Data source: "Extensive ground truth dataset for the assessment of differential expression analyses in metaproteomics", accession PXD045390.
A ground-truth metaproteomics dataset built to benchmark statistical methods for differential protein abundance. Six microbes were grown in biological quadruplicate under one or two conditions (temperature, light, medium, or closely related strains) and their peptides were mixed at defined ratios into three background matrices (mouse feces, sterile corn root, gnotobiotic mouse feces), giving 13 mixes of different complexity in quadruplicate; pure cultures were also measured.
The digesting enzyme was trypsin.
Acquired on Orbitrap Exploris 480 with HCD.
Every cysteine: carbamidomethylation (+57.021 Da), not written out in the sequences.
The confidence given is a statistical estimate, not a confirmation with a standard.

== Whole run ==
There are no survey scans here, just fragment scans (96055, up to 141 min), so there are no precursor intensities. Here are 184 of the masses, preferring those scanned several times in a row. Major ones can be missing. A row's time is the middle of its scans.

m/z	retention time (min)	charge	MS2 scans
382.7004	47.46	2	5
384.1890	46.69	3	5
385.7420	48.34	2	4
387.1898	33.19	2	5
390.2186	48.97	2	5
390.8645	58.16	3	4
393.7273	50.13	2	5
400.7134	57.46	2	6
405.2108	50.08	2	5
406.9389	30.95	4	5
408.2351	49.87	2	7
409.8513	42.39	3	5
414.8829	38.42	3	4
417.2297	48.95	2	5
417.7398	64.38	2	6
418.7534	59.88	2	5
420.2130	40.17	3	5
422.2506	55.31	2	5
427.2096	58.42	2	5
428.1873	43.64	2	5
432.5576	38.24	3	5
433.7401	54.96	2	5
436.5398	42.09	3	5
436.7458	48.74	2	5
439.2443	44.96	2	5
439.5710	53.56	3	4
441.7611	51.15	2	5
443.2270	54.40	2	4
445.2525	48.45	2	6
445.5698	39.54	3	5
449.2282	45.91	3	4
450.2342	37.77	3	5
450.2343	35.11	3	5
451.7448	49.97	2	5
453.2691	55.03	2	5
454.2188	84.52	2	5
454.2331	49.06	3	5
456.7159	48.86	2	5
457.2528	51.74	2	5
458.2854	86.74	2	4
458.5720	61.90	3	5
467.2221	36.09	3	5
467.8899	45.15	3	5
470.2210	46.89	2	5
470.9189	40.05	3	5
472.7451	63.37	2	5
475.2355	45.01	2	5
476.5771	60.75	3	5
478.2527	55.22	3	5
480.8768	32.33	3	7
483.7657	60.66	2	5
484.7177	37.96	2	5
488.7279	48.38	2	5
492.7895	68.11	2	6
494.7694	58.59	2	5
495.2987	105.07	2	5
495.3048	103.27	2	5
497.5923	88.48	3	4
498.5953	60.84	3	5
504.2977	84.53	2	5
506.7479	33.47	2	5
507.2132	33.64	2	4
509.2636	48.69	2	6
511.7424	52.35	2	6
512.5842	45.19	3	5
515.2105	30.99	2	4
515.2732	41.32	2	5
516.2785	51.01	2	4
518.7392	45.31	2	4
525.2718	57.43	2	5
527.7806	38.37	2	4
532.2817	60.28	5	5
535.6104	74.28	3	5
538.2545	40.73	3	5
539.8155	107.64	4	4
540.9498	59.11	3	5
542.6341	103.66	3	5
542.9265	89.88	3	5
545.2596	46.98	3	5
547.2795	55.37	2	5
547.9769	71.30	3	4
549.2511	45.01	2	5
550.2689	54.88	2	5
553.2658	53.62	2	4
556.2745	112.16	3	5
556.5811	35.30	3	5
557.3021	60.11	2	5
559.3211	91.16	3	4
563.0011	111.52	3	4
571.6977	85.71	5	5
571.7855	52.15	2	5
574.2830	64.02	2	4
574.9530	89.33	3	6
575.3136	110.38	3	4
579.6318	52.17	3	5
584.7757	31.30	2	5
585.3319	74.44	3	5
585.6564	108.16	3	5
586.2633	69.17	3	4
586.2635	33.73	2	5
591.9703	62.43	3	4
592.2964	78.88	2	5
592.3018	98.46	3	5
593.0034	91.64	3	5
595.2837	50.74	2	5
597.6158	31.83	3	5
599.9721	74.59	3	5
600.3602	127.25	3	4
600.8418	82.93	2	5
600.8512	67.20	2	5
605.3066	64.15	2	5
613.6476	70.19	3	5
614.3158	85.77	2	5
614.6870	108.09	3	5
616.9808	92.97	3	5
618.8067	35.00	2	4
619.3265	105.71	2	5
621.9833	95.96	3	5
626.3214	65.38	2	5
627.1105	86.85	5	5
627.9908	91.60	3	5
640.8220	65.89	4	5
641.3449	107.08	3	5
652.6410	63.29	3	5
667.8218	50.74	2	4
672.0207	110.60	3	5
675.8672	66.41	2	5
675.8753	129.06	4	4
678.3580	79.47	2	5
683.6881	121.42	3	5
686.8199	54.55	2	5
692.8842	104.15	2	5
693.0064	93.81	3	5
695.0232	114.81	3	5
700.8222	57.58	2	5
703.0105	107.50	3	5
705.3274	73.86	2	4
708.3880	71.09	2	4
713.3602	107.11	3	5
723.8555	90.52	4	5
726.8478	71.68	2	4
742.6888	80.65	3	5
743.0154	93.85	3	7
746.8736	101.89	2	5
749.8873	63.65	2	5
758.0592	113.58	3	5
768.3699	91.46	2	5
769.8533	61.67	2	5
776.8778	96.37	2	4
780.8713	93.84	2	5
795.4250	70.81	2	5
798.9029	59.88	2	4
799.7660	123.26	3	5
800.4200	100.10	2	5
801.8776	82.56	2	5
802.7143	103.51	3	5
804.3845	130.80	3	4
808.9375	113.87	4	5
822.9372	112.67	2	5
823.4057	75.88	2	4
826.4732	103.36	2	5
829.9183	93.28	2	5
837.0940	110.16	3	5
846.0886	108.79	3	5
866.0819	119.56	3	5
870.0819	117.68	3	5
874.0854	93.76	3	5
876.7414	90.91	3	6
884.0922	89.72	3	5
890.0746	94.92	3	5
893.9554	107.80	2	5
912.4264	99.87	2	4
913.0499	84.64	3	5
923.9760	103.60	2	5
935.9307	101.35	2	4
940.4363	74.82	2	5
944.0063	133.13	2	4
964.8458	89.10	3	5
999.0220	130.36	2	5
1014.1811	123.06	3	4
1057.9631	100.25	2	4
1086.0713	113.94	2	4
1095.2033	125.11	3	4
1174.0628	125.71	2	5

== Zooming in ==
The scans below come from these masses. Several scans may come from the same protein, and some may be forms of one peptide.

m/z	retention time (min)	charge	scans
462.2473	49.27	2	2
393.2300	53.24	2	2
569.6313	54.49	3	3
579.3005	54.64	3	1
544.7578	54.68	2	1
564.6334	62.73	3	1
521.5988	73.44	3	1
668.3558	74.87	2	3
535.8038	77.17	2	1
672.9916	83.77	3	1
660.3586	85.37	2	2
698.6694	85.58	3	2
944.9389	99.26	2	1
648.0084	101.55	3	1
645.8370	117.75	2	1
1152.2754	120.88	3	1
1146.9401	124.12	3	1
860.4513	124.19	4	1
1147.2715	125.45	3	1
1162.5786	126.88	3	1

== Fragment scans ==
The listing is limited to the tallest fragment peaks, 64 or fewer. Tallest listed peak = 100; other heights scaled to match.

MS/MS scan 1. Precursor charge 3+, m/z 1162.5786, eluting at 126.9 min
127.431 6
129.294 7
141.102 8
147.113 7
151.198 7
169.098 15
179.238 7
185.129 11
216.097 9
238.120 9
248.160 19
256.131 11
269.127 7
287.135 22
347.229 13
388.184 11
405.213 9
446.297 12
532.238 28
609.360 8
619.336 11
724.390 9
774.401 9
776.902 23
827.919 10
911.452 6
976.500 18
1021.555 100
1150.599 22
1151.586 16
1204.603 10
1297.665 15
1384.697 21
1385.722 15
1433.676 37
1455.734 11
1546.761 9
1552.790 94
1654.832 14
Matched peaks: y1 (147.113), y2 (248.160), y3 (347.229), y4 (446.297), y5 (609.360), y6 (724.390), y9 (1021.555), y10 (1150.599), y11 (1297.665), y12 (1384.697), y13 (1455.734), y14 (1552.790), y14^2+ (776.902), b2 (185.129), b9 (976.500), b11 (1204.603), b13 (1433.676), b14 (1546.761), y18-NH3^2+ (911.452), PA-CO internal (141.102), PA internal (169.098), TGG internal (216.097), PAS-H2O internal (238.120), PAS internal (256.131), TGGA internal (287.135), AIGY internal (405.213), PASFE internal (532.238)
Likeliest peptide: LAIGYTLDELDNDITGGATPASFEPSIDYVVTK
Probability: 99%
Runners-up: nothing close

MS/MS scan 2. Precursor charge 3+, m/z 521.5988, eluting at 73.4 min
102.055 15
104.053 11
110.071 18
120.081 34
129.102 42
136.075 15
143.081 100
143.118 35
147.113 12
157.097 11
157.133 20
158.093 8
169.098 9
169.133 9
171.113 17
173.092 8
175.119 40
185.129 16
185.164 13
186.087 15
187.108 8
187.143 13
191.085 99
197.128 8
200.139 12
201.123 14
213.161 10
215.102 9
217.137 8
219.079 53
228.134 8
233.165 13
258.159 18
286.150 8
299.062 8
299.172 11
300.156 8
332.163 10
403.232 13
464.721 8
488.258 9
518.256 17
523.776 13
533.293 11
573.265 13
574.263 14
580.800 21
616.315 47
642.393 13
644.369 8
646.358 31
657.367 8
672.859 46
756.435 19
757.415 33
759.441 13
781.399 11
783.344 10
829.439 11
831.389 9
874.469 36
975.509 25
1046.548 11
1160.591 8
Matched peaks: y1 (175.119), y3 (403.232), y4 (518.256), y5 (646.358), y6 (759.441), y7 (874.469), y8 (975.509), y8^2+ (488.258), y9 (1046.548), y9^2+ (523.776), y10 (1160.591), y10^2+ (580.800), y11^2+ (616.315), y12^2+ (672.859), b2 (219.079), b3 (332.163), y1-NH3 (158.093), a2 (191.085), LA-CO internal (157.133), AT internal (173.092), LA internal (185.129), AN internal (186.087), LAN internal (299.172), imm(M) (104.053)
Likeliest peptide: SMLANATDIKDLDR
Probability: 99%
Runners-up: nothing close

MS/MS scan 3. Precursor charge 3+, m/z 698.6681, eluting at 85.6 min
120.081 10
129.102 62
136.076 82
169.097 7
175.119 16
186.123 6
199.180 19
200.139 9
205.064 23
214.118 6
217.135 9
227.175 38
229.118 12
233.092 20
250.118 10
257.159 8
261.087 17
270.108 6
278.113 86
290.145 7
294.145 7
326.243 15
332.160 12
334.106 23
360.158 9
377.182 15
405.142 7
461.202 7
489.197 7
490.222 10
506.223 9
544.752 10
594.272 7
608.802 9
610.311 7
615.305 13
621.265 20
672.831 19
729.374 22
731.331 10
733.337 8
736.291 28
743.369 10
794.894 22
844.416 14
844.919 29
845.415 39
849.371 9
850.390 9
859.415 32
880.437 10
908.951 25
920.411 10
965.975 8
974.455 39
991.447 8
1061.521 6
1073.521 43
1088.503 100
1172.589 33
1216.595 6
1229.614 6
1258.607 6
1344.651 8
Matched peaks: y1 (175.119), y2 (290.145), y4 (490.222), y5 (621.265), y6 (736.291), y7 (849.371), y8 (920.411), y9 (991.447), y10 (1088.503), y10^2+ (544.752), y11 (1216.595), y11^2+ (608.802), y13 (1344.651), y13^2+ (672.831), y14^2+ (729.374), y15^2+ (794.894), y16^2+ (859.415), y17^2+ (908.951), y18^2+ (965.975), b2 (278.113), b3 (377.182), b4 (506.223), b2-NH3 (261.087), b3-NH3 (360.158), b4-NH3 (489.197), a2 (250.118), PA internal (169.097), NV-CO internal (186.123), AK internal (200.139), NV internal (214.118), VE internal (229.118), GAK internal (257.159), imm(Y) (136.076)
Likeliest peptide: YNVEMIGAKPAAIDMAEDR
Probability: 99%
Runners-up: nothing close
Apparently also in the isolation window: M(+15.99)GEAPFSVDANLLHSSSEGK, charge 3, m/z 697.99; its peaks: b2 (205.064), b3 (334.106), b4 (405.142), y6 (594.272), y7 (731.331), y8 (844.416)

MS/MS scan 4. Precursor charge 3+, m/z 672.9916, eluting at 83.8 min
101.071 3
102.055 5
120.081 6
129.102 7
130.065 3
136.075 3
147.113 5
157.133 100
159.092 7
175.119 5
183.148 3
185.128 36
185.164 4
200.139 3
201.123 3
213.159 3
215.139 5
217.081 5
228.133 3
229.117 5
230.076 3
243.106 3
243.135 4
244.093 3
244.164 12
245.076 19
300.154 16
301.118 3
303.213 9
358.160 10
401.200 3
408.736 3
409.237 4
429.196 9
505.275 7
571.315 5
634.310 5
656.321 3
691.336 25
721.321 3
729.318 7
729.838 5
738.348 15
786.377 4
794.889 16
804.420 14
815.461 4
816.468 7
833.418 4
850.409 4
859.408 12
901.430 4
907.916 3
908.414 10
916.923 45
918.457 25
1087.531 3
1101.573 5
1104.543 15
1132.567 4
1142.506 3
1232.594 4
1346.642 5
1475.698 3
Matched peaks: y1 (147.113), y2 (303.213), y4 (505.275), y5 (634.310), y6 (691.336), y7 (804.420), y8 (918.457), y9 (1104.543), y10 (1232.594), y11 (1346.642), y12 (1475.698), y12^2+ (738.348), y13^2+ (794.889), y14^2+ (859.408), y15^2+ (916.923), b2 (185.128), b3 (300.154), b4 (429.196), y1-H2O (129.102), y8-NH3 (901.430), y12-NH3^2+ (729.838), y13-NH3^2+ (786.377), y14-H2O^2+ (850.409), y15-H2O^2+ (907.916), y15-NH3^2+ (908.414), a2 (157.133), a4 (401.200), NL-CO internal (200.139), LD-CO internal (201.123), EL-CO internal (215.139), ES internal (217.081), NL internal (228.133), LD internal (229.117), EL internal (243.135), EN internal (244.093), DE internal (245.076), LDE internal (358.160), imm(Q) (101.071), imm(E) (102.055), imm(W) (159.092)
Likeliest peptide: ALDELENQWNLGESDRK
Probability: 99%
Runners-up: nothing close

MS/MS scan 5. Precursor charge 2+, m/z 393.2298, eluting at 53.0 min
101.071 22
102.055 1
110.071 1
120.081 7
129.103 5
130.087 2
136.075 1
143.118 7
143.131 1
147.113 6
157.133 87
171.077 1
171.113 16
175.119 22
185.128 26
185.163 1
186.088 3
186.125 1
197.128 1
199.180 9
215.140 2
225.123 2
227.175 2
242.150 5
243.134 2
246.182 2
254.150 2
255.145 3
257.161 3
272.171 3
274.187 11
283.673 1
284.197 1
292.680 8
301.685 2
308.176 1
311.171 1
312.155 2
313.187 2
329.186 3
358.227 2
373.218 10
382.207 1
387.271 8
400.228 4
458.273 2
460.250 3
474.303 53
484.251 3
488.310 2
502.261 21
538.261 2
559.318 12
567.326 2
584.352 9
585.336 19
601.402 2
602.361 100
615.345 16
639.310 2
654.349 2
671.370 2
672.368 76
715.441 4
Matched peaks: y1 (175.119), y2 (272.171), y3 (373.218), y4 (502.261), y5 (615.345), y5^2+ (308.176), y6 (672.368), b2 (171.113), b3 (284.197), y2-NH3 (255.145), y4-H2O (484.251), y6-H2O (654.349), a2 (143.118), imm(E) (102.055)
Likeliest peptide: IGLETPR
Probability: 99%
Runners-up: nothing close

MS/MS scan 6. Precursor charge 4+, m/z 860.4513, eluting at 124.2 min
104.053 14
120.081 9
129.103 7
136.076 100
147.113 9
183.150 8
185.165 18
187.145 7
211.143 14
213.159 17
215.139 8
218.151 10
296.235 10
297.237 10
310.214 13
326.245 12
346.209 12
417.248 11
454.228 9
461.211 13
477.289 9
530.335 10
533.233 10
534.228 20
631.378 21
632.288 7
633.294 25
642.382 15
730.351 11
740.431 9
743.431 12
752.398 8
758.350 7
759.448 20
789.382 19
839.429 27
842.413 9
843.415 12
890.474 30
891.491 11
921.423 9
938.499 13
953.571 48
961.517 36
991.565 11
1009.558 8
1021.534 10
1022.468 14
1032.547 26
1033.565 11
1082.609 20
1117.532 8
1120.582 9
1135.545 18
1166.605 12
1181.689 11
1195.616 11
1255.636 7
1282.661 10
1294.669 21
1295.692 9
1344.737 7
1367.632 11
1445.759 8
Matched peaks: y1 (147.113), y2 (218.151), y6 (642.382), y7 (743.431), y9 (953.571), y9^2+ (477.289), y10 (1082.609), y11 (1181.689), y12 (1344.737), b2 (213.159), b3 (326.245), b7 (740.431), b10 (1009.558), y1-H2O (129.103), b9-NH3 (891.491), b10-H2O (991.565), a2 (185.165), PGLAD internal (454.228), imm(M) (104.053), imm(Y) (136.076)
Likeliest peptide: VILVNSNPATIMTDPGLADATYVEPITPEVVAK
Probability: 90%
Runners-up: nothing close
Apparently also in the isolation window: AAGFNPEAYTLYSYAAMQTIAGAAK, charge 3, m/z 860.75; its peaks: y4 (346.209), y5 (417.248), b5 (461.211), y6 (530.335), y7 (631.378), b8 (758.350), y9 (890.474), y10 (961.517), y11 (1032.547), b11 (1135.545), y12 (1195.616)

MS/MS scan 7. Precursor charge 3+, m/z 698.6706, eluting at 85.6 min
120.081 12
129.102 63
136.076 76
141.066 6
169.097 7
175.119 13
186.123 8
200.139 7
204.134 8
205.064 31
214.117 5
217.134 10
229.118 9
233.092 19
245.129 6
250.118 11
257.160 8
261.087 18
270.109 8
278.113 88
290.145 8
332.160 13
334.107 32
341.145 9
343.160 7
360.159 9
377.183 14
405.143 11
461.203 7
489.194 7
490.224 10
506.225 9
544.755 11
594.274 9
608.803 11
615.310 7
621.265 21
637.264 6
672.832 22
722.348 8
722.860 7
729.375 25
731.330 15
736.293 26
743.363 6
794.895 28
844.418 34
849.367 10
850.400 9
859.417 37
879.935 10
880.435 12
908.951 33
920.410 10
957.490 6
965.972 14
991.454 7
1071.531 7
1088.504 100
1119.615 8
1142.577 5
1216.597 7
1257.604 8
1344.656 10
The same precursor as scan 3 and at about the same time. Recurring here: that scan's y11^2+, y13, y13^2+, y14^2+, y15^2+, y16^2+, y17^2+ and y18^2+.
Matched peaks: y1 (175.119), y2 (290.145), y4 (490.224), y5 (621.265), y6 (736.293), y8 (920.410), y9 (991.454), y10 (1088.504), y10^2+ (544.755), y11 (1216.597), y11^2+ (608.803), y13 (1344.656), y13^2+ (672.832), y14^2+ (729.375), y15^2+ (794.895), y16^2+ (859.417), y17^2+ (908.951), y18^2+ (965.972), b2 (278.113), b3 (377.183), b4 (506.225), b5 (637.264), b2-NH3 (261.087), b3-NH3 (360.159), b4-NH3 (489.194), a2 (250.118), PA internal (169.097), NV-CO internal (186.123), AK internal (200.139), NV internal (214.117), VE internal (229.118), MI internal (245.129), GAK internal (257.160), NVE internal (343.160), imm(Y) (136.076)
Likeliest peptide: YNVEMIGAKPAAIDMAEDR
Probability: 99%
Runners-up: nothing close
Apparently also in the isolation window: M(+15.99)GEAPFSVDANLLHSSSEGK, charge 3, m/z 697.99; its peaks: y2 (204.134), b2 (205.064), b3 (334.107), b4 (405.143), y6 (594.274), y7 (731.330), y8 (844.418), y11 (1142.577), y12 (1257.604)

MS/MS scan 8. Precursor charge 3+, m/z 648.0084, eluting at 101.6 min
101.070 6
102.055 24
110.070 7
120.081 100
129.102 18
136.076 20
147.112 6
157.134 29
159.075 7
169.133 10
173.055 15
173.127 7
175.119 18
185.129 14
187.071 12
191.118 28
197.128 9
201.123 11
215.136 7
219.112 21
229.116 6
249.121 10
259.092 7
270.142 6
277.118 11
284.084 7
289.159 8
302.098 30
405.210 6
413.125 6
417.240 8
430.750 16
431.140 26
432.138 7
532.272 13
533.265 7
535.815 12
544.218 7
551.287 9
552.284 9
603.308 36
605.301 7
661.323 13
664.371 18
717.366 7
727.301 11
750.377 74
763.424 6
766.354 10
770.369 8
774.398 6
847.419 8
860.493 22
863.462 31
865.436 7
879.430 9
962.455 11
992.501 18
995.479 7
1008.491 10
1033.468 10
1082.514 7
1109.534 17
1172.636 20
Matched peaks: y1 (147.112), y5 (551.287), y6 (664.371), y8 (860.493), y8^2+ (430.750), y12 (1172.636), b2 (219.112), y1-H2O (129.102), a2 (191.118), FEKF internal (552.284), imm(E) (102.055), imm(F) (120.081)
Likeliest peptide: FAFEKFPGASPVLTTAMK
Probability: 90%
Runners-up: nothing close
Apparently also in the isolation window: DGEELFADIER, charge 2, m/z 647.30; its peaks: b2 (173.055), y1 (175.119), b3 (302.098), b4 (431.140), y4 (532.272), y5 (603.308), y6 (750.377), y7 (863.462), y8 (992.501)

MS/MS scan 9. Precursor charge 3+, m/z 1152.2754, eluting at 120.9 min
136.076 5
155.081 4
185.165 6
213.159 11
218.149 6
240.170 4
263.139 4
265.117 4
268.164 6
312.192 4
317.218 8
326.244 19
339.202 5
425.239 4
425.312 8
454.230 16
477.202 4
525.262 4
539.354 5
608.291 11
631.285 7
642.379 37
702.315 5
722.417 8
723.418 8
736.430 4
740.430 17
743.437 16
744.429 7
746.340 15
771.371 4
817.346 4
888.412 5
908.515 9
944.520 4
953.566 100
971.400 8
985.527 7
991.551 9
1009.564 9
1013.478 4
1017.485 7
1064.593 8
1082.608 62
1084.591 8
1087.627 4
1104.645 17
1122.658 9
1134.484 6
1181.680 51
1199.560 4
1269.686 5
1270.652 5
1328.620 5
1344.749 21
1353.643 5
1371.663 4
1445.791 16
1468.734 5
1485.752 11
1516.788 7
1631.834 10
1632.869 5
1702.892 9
Relative to scan 6, this peptide measures about 16.03 Da heavier. The peaks in common include that scan's b10, y2, y6, y7, y9, y10, y11 and y12.
Matched peaks: y2 (218.149), y3 (317.218), y6 (642.379), y7 (743.437), y9 (953.566), y10 (1082.608), y11 (1181.680), y12 (1344.749), y13 (1445.791), y15 (1631.834), y16 (1702.892), y19^2+ (985.527), b2 (213.159), b3 (326.244), b4 (425.312), b5 (539.354), b7 (740.430), b9 (908.515), b10 (1009.564), b11 (1122.658), b12 (1269.686), b14 (1485.752), y10-H2O (1064.593), b7-H2O (722.417), b10-H2O (991.551), b11-H2O (1104.645), b14-NH3 (1468.734), a2 (185.165), PG internal (155.081), YV internal (263.139), TY internal (265.117), PGL internal (268.164), PIT internal (312.192), PGLA internal (339.202), PEVV internal (425.239), PGLAD internal (454.230), IM(+15.99)TD internal (477.202), imm(Y) (136.076)
Likeliest peptide: VILVNSNPATIM(+15.99)TDPGLADATYVEPITPEVVAK
Probability: 99%
Runners-up: nothing close

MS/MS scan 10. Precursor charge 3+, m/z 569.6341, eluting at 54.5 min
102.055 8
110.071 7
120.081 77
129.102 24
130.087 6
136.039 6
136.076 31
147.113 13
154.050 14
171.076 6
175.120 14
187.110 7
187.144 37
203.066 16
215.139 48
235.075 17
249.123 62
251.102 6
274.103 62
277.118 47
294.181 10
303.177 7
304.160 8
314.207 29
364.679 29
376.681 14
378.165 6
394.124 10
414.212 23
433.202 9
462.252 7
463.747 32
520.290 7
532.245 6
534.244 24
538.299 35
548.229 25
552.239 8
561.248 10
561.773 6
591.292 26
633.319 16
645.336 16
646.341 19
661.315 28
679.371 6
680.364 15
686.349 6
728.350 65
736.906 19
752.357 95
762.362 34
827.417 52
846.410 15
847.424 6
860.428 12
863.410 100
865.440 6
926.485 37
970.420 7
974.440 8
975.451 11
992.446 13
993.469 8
Matched peaks: y1 (147.113), y12^2+ (680.364), y13^2+ (736.906), b2 (235.075), y1-H2O (129.102), y1-NH3 (130.087), b2-CH4SO (171.076)
Likeliest peptide: SM(+15.99)LANATDIKDLDRK
Probability: 90%
Runners-up: nothing close
Apparently also in the isolation window: FETTIDEER, charge 2, m/z 570.27; its peaks: y1 (175.120), b2 (277.118), y2 (304.160), b3 (378.165), y3 (433.202), y4 (548.229), y5 (661.315), y6 (762.362), y7 (863.410), y8 (992.446)

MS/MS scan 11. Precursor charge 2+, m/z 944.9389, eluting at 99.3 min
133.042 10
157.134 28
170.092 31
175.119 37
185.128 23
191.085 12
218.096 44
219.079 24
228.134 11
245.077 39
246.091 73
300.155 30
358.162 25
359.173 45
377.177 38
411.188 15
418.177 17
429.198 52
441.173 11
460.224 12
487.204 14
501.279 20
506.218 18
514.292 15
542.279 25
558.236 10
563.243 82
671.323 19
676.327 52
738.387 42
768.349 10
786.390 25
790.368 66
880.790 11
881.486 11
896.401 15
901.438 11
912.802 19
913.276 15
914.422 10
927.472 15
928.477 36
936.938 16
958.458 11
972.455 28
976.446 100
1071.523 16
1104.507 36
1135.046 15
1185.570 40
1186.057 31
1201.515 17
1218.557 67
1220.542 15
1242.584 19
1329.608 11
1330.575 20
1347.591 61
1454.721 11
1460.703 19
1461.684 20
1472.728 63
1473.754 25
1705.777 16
Relative to scan 4, the neutral mass is about 128.09 Da lighter. Recurring here: that scan's b2, b3 and b4. Shifted by that mass: that scan's y2 to 175.119 (y1 here), y4 to 377.177 (y3 here), y5 to 506.218 (y4 here), y6 to 563.243 (y5 here), y7 to 676.327 (y6 here).
Matched peaks: y1 (175.119), y3 (377.177), y4 (506.218), y5 (563.243), y6 (676.327), y7 (790.368), y8 (976.446), y9 (1104.507), y10 (1218.557), y11 (1347.591), b2 (185.128), b3 (300.155), b4 (429.198), b5 (542.279), b6 (671.323), y10-NH3 (1201.515), y11-NH3 (1330.575), b4-H2O (411.188), b8-NH3 (896.401), a2 (157.134), NL internal (228.134), DE internal (245.077), LDE internal (358.162), DELE internal (487.204)
Likeliest peptide: ALDELENQWNLGESDR
Probability: 99%
Runners-up: nothing close

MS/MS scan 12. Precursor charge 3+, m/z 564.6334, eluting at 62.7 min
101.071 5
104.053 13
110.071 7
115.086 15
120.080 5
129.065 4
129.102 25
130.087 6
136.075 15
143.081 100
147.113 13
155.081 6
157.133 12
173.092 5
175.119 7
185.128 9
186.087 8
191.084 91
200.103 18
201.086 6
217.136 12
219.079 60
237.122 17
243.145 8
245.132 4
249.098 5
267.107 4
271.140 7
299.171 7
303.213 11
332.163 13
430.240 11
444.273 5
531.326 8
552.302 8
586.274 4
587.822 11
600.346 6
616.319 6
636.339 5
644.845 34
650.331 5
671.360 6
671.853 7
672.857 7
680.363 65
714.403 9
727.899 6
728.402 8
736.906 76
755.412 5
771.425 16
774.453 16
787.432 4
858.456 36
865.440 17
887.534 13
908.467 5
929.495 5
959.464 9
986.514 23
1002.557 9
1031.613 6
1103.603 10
Matched peaks: y1 (147.113), y2 (303.213), y4 (531.326), y6 (774.453), y7 (887.534), y7^2+ (444.273), y8 (1002.557), y9 (1103.603), y9^2+ (552.302), y10^2+ (587.822), y11^2+ (644.845), y12^2+ (680.363), y13^2+ (736.906), b2 (219.079), b3 (332.163), y1-H2O (129.102), y1-NH3 (130.087), y12-H2O^2+ (671.360), y12-NH3^2+ (671.853), y13-H2O^2+ (727.899), a2 (191.084), AT-H2O internal (155.081), LA-CO internal (157.133), AT internal (173.092), LA internal (185.128), AN internal (186.087), ML-CO internal (217.136), ML internal (245.132), LAN internal (299.171), imm(M) (104.053), y13-H2O^2+ isotope (728.402)
Likeliest peptide: SMLANATDIKDLDRK via the M+1 peak
Probability: 99%
Runners-up: nothing close

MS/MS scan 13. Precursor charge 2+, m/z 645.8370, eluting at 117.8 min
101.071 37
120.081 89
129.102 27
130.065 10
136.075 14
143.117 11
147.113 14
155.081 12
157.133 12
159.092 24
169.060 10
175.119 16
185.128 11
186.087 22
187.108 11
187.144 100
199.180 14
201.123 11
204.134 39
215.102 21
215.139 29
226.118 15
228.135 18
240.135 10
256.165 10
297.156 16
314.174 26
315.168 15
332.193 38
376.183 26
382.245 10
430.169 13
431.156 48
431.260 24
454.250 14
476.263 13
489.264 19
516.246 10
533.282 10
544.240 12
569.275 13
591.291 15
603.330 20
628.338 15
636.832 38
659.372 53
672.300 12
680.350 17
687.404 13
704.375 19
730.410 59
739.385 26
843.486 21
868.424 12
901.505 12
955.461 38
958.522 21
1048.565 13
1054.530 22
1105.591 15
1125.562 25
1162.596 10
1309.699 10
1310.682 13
Matched peaks: y1 (147.113), y2 (204.134), y4 (376.183), y5 (489.264), y7 (659.372), y8 (730.410), y9 (843.486), y10 (958.522), y11 (1105.591), b2 (186.087), y1-H2O (129.102), y2-NH3 (187.108), b2-NH3 (169.060), b4-H2O (430.169), b4-NH3 (431.156), b5-NH3 (544.240), b7-NH3 (672.300), a1 (101.071), precursor-H2O^2+ (636.832), LA-CO internal (157.133), LA internal (185.128), imm(F) (120.081)
Likeliest peptide: QGFDLAGLLGDGK
Probability: 99%
Runners-up: nothing close
Apparently also in the isolation window: TLGPAAIALAVSEGLDAHAR, charge 3, m/z 645.02; its peaks: y1 (175.119), b2 (215.139), y4 (454.250), y5 (569.275), y7 (739.385), y8 (868.424), y9 (955.461), y10 (1054.530), y11 (1125.562)

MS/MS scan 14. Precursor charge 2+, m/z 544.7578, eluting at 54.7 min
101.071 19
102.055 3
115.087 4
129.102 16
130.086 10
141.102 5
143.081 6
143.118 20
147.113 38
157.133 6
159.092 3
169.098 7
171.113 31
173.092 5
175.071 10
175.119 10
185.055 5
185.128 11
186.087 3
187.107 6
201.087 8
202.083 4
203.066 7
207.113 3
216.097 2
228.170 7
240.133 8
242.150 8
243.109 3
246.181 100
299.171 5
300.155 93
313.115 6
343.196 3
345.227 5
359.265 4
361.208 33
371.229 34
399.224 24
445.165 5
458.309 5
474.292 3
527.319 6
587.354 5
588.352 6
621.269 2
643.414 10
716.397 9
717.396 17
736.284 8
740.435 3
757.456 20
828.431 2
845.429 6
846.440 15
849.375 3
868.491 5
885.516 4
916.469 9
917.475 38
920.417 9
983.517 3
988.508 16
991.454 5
Compared with scan 3, the neutral mass is about 1005.48 Da lighter. The peaks in common include that scan's y1, y5, y6, y7, y8 and y9.
Matched peaks: y1 (175.119), y5 (621.269), y6 (736.284), y7 (849.375), y8 (920.417), y9 (991.454), b2 (169.098), b3 (240.133), a2 (141.102), imm(E) (102.055)
Likeliest peptide: PAAIDMAEDR
Probability: 80%
Runners-up: anything else (prob. 20%)

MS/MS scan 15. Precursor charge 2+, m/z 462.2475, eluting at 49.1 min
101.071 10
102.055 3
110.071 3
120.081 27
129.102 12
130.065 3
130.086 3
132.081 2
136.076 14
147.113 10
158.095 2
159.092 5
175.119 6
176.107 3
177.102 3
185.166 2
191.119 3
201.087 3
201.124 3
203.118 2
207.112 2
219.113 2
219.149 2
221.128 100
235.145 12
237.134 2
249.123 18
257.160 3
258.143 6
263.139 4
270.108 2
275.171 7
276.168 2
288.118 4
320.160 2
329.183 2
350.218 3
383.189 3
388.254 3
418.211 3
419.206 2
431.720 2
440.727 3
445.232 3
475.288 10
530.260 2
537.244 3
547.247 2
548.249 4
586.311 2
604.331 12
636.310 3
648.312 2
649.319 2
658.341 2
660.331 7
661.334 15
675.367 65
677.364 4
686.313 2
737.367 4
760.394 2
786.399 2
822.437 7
Matched peaks: y1 (147.113), y2 (275.171), y3 (388.254), y4 (475.288), y5 (604.331), y6 (675.367), y7 (822.437), b2 (249.123), b3 (320.160), b6 (649.319), y1-H2O (129.102), y1-NH3 (130.086), y2-H2O (257.160), y2-NH3 (258.143), y6-NH3 (658.341), y6-H2O^2+ (329.183), a2 (221.128), FA-CO internal (191.119), AE internal (201.087), SL internal (201.124), FA internal (219.113), AES-H2O internal (270.108), AES internal (288.118), imm(Q) (101.071), imm(E) (102.055), imm(F) (120.081)
Likeliest peptide: TFAESLQK
Probability: 99%
Runners-up: nothing close

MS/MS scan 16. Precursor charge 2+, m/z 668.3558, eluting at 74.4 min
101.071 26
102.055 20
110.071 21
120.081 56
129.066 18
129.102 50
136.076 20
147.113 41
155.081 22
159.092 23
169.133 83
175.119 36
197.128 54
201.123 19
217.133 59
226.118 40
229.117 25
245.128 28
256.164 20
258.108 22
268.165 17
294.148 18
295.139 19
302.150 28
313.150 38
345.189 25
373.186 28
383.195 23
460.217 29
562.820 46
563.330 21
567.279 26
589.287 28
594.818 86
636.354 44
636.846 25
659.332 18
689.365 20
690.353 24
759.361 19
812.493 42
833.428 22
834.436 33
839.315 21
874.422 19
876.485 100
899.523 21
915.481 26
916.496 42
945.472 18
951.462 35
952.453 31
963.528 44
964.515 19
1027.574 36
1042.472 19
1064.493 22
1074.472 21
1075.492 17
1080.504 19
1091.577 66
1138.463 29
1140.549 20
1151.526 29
Matched peaks: y1 (147.113), y2 (294.148), y5 (567.279), y8 (876.485), y11 (1091.577), y12^2+ (594.818), b2 (245.128), b3 (302.150), b4 (373.186), b5 (460.217), y1-H2O (129.102), y8-CH4SO (812.493), y9-CH4SO (899.523), y11-CH4SO (1027.574), y12-CH4SO^2+ (562.820), a2 (217.133), a4 (345.189), precursor-CH4SO^2+ (636.354), PGA internal (226.118), PGAS internal (313.150), imm(F) (120.081)
Likeliest peptide: FPGASPVLTTAM(+15.99)K
Probability: 99%
Runners-up: nothing close

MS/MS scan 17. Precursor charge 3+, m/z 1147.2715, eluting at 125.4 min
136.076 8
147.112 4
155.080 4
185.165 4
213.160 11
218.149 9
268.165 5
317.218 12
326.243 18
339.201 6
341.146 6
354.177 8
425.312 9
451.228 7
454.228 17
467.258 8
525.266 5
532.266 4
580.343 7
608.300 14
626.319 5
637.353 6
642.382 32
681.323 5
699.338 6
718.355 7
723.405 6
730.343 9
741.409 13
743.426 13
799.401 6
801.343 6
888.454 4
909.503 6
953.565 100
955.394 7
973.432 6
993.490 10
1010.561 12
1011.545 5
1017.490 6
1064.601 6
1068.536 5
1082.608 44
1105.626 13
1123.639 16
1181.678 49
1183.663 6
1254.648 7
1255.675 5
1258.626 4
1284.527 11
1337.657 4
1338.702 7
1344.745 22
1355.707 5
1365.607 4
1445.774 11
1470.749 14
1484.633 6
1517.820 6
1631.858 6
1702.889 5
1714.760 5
Compared with scan 6, the neutral mass is about 1.02 Da heavier. The peaks in common include scan 6's y1, y2, y6, y7, y9, y10, y11 and y12. Moved by the same mass: that scan's b10 to 1010.561.
Matched peaks: y1 (147.112), y2 (218.149), y3 (317.218), y6 (642.382), y7 (743.426), y9 (953.565), y10 (1082.608), y11 (1181.678), y12 (1344.745), y13 (1445.774), y15 (1631.858), y16 (1702.889), b2 (213.160), b3 (326.243), b4 (425.312), b7 (741.409), b9 (909.503), b10 (1010.561), b11 (1123.639), b14 (1470.749), y10-H2O (1064.601), b11-H2O (1105.626), b13-NH3 (1338.702), a2 (185.165), PG internal (155.080), PGL internal (268.165), PGLA internal (339.201), PGLAD internal (454.228), PGLADA internal (525.266), PITPEV internal (637.353), imm(Y) (136.076)
Likeliest peptide: VILVNSN(+0.98)PATIMTDPGLADATYVEPITPEVVAK
Probability: 55%
Runners-up: VILVN(+0.98)SNPATIMTDPGLADATYVEPITPEVVAK (prob. 45%)
The site of the modification is ambiguous.

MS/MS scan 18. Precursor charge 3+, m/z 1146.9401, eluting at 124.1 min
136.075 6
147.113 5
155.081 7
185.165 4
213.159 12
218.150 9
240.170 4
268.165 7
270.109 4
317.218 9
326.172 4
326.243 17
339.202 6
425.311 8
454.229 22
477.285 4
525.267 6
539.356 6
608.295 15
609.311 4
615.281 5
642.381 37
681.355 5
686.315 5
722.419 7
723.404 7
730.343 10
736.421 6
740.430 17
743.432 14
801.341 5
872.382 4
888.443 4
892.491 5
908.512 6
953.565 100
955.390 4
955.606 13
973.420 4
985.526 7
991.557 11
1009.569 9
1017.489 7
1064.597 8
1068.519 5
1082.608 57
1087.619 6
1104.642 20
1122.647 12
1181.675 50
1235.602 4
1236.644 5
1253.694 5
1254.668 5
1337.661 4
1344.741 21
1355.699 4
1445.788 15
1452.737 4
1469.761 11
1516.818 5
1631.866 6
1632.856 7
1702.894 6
The same neutral mass as scan 6, at another charge and at about the same time. The peaks in common include that scan's y2, y6, y7, y9, y9^2+, y10, y11 and y12.
Matched peaks: y1 (147.113), y2 (218.150), y3 (317.218), y6 (642.381), y7 (743.432), y9 (953.565), y9^2+ (477.285), y10 (1082.608), y11 (1181.675), y12 (1344.741), y13 (1445.788), y13^2+ (723.404), y14 (1516.818), y15 (1631.866), y16 (1702.894), y19^2+ (985.526), b2 (213.159), b3 (326.243), b4 (425.311), b5 (539.356), b7 (740.430), b9 (908.512), b10 (1009.569), b11 (1122.647), b12 (1253.694), b14 (1469.761), y10-H2O (1064.597), b7-H2O (722.419), b10-H2O (991.557), b11-H2O (1104.642), b14-NH3 (1452.737), a2 (185.165), PG internal (155.081), PGL internal (268.165), DPG internal (270.109), VEP internal (326.172), PGLA internal (339.202), PGLAD internal (454.229), PGLADA internal (525.267), imm(Y) (136.075), y15 isotope (1632.856)
Likeliest peptide: VILVNSNPATIMTDPGLADATYVEPITPEVVAK
Probability: 99%
Runners-up: nothing close

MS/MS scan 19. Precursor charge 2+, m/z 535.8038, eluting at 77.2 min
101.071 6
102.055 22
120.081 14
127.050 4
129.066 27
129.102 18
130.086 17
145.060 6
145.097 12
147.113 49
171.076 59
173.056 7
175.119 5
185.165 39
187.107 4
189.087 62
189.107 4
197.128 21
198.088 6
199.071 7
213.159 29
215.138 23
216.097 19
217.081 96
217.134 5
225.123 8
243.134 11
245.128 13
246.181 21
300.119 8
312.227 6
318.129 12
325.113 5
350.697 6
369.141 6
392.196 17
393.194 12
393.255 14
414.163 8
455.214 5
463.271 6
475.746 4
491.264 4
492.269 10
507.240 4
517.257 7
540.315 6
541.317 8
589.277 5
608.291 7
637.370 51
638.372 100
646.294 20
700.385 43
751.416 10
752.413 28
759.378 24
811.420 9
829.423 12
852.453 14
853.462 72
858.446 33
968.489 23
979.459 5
Matched peaks: y1 (175.119), y4 (517.257), y5 (646.294), y6 (759.378), y7 (858.446), b2 (213.159), b3 (312.227), a2 (185.165), imm(E) (102.055)
Likeliest peptide: LVVIEMNPR
Probability: 80%
Runners-up: anything else (prob. 20%)
Apparently also in the isolation window: TDTNPFFVK, charge 2, m/z 534.77; its peaks: y1 (147.113), b2 (217.081), y2 (246.181), b3 (318.129), y4 (540.315), y5 (637.370), y6 (751.416), y7 (852.453)

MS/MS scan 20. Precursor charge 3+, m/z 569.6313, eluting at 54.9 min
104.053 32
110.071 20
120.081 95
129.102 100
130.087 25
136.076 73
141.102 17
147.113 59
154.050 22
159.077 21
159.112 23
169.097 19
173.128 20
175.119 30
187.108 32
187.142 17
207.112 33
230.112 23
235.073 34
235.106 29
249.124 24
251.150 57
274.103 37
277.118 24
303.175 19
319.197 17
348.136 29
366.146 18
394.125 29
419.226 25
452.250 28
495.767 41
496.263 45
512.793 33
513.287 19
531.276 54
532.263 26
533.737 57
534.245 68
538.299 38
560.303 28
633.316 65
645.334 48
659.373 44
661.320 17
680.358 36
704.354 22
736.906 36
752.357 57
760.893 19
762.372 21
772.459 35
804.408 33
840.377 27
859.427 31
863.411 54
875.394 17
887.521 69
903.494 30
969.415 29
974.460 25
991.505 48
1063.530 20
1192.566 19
The same precursor as scan 10 and at about the same time. Recurring here: that scan's b2, y1, y12^2+ and y13^2+.
Matched peaks: y1 (147.113), y7 (887.521), y12^2+ (680.358), y13^2+ (736.906), b2 (235.073), b10^2+ (531.276), b12^2+ (645.334), y1-H2O (129.102), y1-NH3 (130.087), imm(M) (104.053)
Likeliest peptide: SM(+15.99)LANATDIKDLDRK
Probability: 90%
Runners-up: nothing close

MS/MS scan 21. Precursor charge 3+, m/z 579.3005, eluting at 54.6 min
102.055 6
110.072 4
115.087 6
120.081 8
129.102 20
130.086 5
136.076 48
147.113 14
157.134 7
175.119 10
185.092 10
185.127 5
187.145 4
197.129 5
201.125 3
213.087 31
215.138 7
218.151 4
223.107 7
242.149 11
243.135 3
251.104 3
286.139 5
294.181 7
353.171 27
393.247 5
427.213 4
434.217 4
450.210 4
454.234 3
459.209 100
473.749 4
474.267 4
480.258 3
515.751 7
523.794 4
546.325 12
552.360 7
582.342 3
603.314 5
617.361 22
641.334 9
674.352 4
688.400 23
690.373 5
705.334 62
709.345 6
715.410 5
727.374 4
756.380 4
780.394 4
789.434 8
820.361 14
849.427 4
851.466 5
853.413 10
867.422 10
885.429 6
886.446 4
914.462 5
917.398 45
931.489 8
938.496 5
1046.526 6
Matched peaks: y1 (147.113), y2 (218.151), y6 (546.325), y7 (617.361), y8 (688.400), y9 (851.466), y10 (938.496), b7 (727.374), b9 (885.429), y1-H2O (129.102), y1-NH3 (130.086), y2-NH3 (201.125), b7-H2O (709.345), b8-H2O (780.394), b9-H2O (867.422), b9-H2O^2+ (434.217), b10-H2O^2+ (515.751), a1 (102.055), GAL internal (242.149), imm(Y) (136.076)
Likeliest peptide: ESGKEPVASYAASGALAK
Probability: 90%
Runners-up: nothing close

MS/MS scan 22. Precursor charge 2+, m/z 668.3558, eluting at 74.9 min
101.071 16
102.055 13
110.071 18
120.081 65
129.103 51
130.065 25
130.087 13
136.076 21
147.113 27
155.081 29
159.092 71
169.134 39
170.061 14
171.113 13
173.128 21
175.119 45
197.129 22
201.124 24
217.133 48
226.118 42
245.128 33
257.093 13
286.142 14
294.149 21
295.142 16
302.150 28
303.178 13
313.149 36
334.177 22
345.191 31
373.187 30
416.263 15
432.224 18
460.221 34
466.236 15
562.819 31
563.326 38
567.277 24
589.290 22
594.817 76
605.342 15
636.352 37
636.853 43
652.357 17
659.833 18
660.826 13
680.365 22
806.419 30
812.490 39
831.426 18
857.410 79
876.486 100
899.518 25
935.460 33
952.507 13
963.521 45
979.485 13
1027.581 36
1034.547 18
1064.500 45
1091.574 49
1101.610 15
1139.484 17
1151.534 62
The same precursor as scan 16 and at about the same time. The peaks in common include scan 16's b4, b5, y1, y2, y5, y8, y11 and y12^2+.
Matched peaks: y1 (147.113), y2 (294.149), y4 (466.236), y5 (567.277), y6 (680.365), y8 (876.486), y9 (963.521), y10 (1034.547), y11 (1091.574), y12^2+ (594.817), b2 (245.128), b3 (302.150), b4 (373.187), b5 (460.221), y1-H2O (129.103), y1-NH3 (130.087), y8-CH4SO (812.490), y9-CH4SO (899.518), y11-CH4SO (1027.581), y12-CH4SO^2+ (562.819), a2 (217.133), a4 (345.191), a5 (432.224), precursor-CH4SO^2+ (636.352), precursor-NH3^2+ (659.833), PGA internal (226.118), PGAS internal (313.149), imm(F) (120.081), y12-CH4SO^2+ isotope (563.326), precursor-CH4SO^2+ isotope (636.853)
Likeliest peptide: FPGASPVLTTAM(+15.99)K
Probability: 99%
Runners-up: nothing close
Apparently also in the isolation window: WSEENEFLQR, charge 2, m/z 669.31; its peaks: y1 (175.119), y2 (303.178), y3 (416.263), y6 (806.419), y7 (935.460), y8 (1064.500), y9 (1151.534)

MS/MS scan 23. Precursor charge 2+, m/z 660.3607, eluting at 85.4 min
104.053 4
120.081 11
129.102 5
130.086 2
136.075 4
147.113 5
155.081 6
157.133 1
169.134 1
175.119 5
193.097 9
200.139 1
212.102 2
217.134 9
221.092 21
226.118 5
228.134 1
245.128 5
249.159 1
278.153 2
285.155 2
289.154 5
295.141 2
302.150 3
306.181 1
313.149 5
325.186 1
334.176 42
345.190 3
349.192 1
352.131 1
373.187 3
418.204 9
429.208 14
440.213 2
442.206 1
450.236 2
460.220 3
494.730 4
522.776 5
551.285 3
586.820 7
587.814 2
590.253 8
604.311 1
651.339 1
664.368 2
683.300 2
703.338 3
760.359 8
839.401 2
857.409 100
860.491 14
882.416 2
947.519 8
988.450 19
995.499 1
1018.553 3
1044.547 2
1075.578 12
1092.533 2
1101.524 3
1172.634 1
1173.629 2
Against scan 16, the neutral mass is about 15.99 Da lighter. The peaks in common include that scan's b2, b3, b4, b5 and y1. Shifted by that mass, divided by the ion's charge: that scan's y2 to 278.153, y5 to 551.285, y8 to 860.491, y11 to 1075.578, y12^2+ to 586.820.
Matched peaks: y1 (147.113), y2 (278.153), y3 (349.192), y4 (450.236), y5 (551.285), y6 (664.368), y8 (860.491), y9 (947.519), y10 (1018.553), y11 (1075.578), y12 (1172.634), y12^2+ (586.820), b2 (245.128), b3 (302.150), b4 (373.187), b5 (460.220), y1-H2O (129.102), y1-NH3 (130.086), b5-H2O (442.206), a2 (217.134), a4 (345.190), PGA internal (226.118), PGAS internal (313.149), imm(M) (104.053), imm(F) (120.081), y12 isotope (1173.629)
Likeliest peptide: FPGASPVLTTAMK
Probability: 90%
Runners-up: nothing close
Apparently also in the isolation window: GYIMPGLGDAGDR, charge 2, m/z 661.31; its peaks: y1 (175.119), b2 (221.092), b3 (334.176), y4 (418.204), y6 (590.253), y7 (703.338), y8 (760.359), y9 (857.409), y10 (988.450)

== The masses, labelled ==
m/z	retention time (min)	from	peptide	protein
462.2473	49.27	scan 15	TFAESLQK	carB
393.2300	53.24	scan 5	IGLETPR	carB
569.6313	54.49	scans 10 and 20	SM(+15.99)LANATDIKDLDRK	carB
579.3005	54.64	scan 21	ESGKEPVASYAASGALAK	Solute-binding component of ABC transporter (Q1MA72)
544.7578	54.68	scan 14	PAAIDMAEDR (uncertain)	carB, if the peptide is right
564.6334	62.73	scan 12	SMLANATDIKDLDRK via the M+1 peak	carB
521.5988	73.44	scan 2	SMLANATDIKDLDR	carB
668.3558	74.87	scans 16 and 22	FPGASPVLTTAM(+15.99)K	carB
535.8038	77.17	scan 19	LVVIEMNPR (uncertain)	carB, if the peptide is right
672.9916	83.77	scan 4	ALDELENQWNLGESDRK	carB
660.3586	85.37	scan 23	FPGASPVLTTAMK	carB
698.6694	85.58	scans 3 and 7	YNVEMIGAKPAAIDMAEDR	carB
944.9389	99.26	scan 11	ALDELENQWNLGESDR	carB
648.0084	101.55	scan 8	FAFEKFPGASPVLTTAMK	carB
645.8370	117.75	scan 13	QGFDLAGLLGDGK	Solute-binding component of ABC transporter (Q1MA72)
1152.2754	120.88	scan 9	VILVNSNPATIM(+15.99)TDPGLADATYVEPITPEVVAK	carB
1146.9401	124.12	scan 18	VILVNSNPATIMTDPGLADATYVEPITPEVVAK	carB
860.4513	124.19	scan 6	VILVNSNPATIMTDPGLADATYVEPITPEVVAK	carB
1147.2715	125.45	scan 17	VILVNSN(+0.98)PATIMTDPGLADATYVEPITPEVVAK (site uncertain)	carB
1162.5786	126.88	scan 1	LAIGYTLDELDNDITGGATPASFEPSIDYVVTK	carB

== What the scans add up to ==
- Scans 1, 2, 3, 4, 5, 6, 7, 8, 9, 10, 11, 12, 15, 16, 17, 18, 20, 22 and 23: 11 peptides of Carbamoyl phosphate synthase large chain (carB, Q1MDS0, Rhizobium johnstonii). These scans cover residues 44-76, 111-129, 139-160, 181-197, 379-411, 415-432 and 443-450 of its 1162 residues. Scans 14 and 19 may belong here too.
- Scans 13 and 21: 2 peptides of Solute-binding component of ABC transporter (RL4685, Q1MA72, Rhizobium johnstonii). These scans cover residues 57-74 and 131-143 of its 263 residues.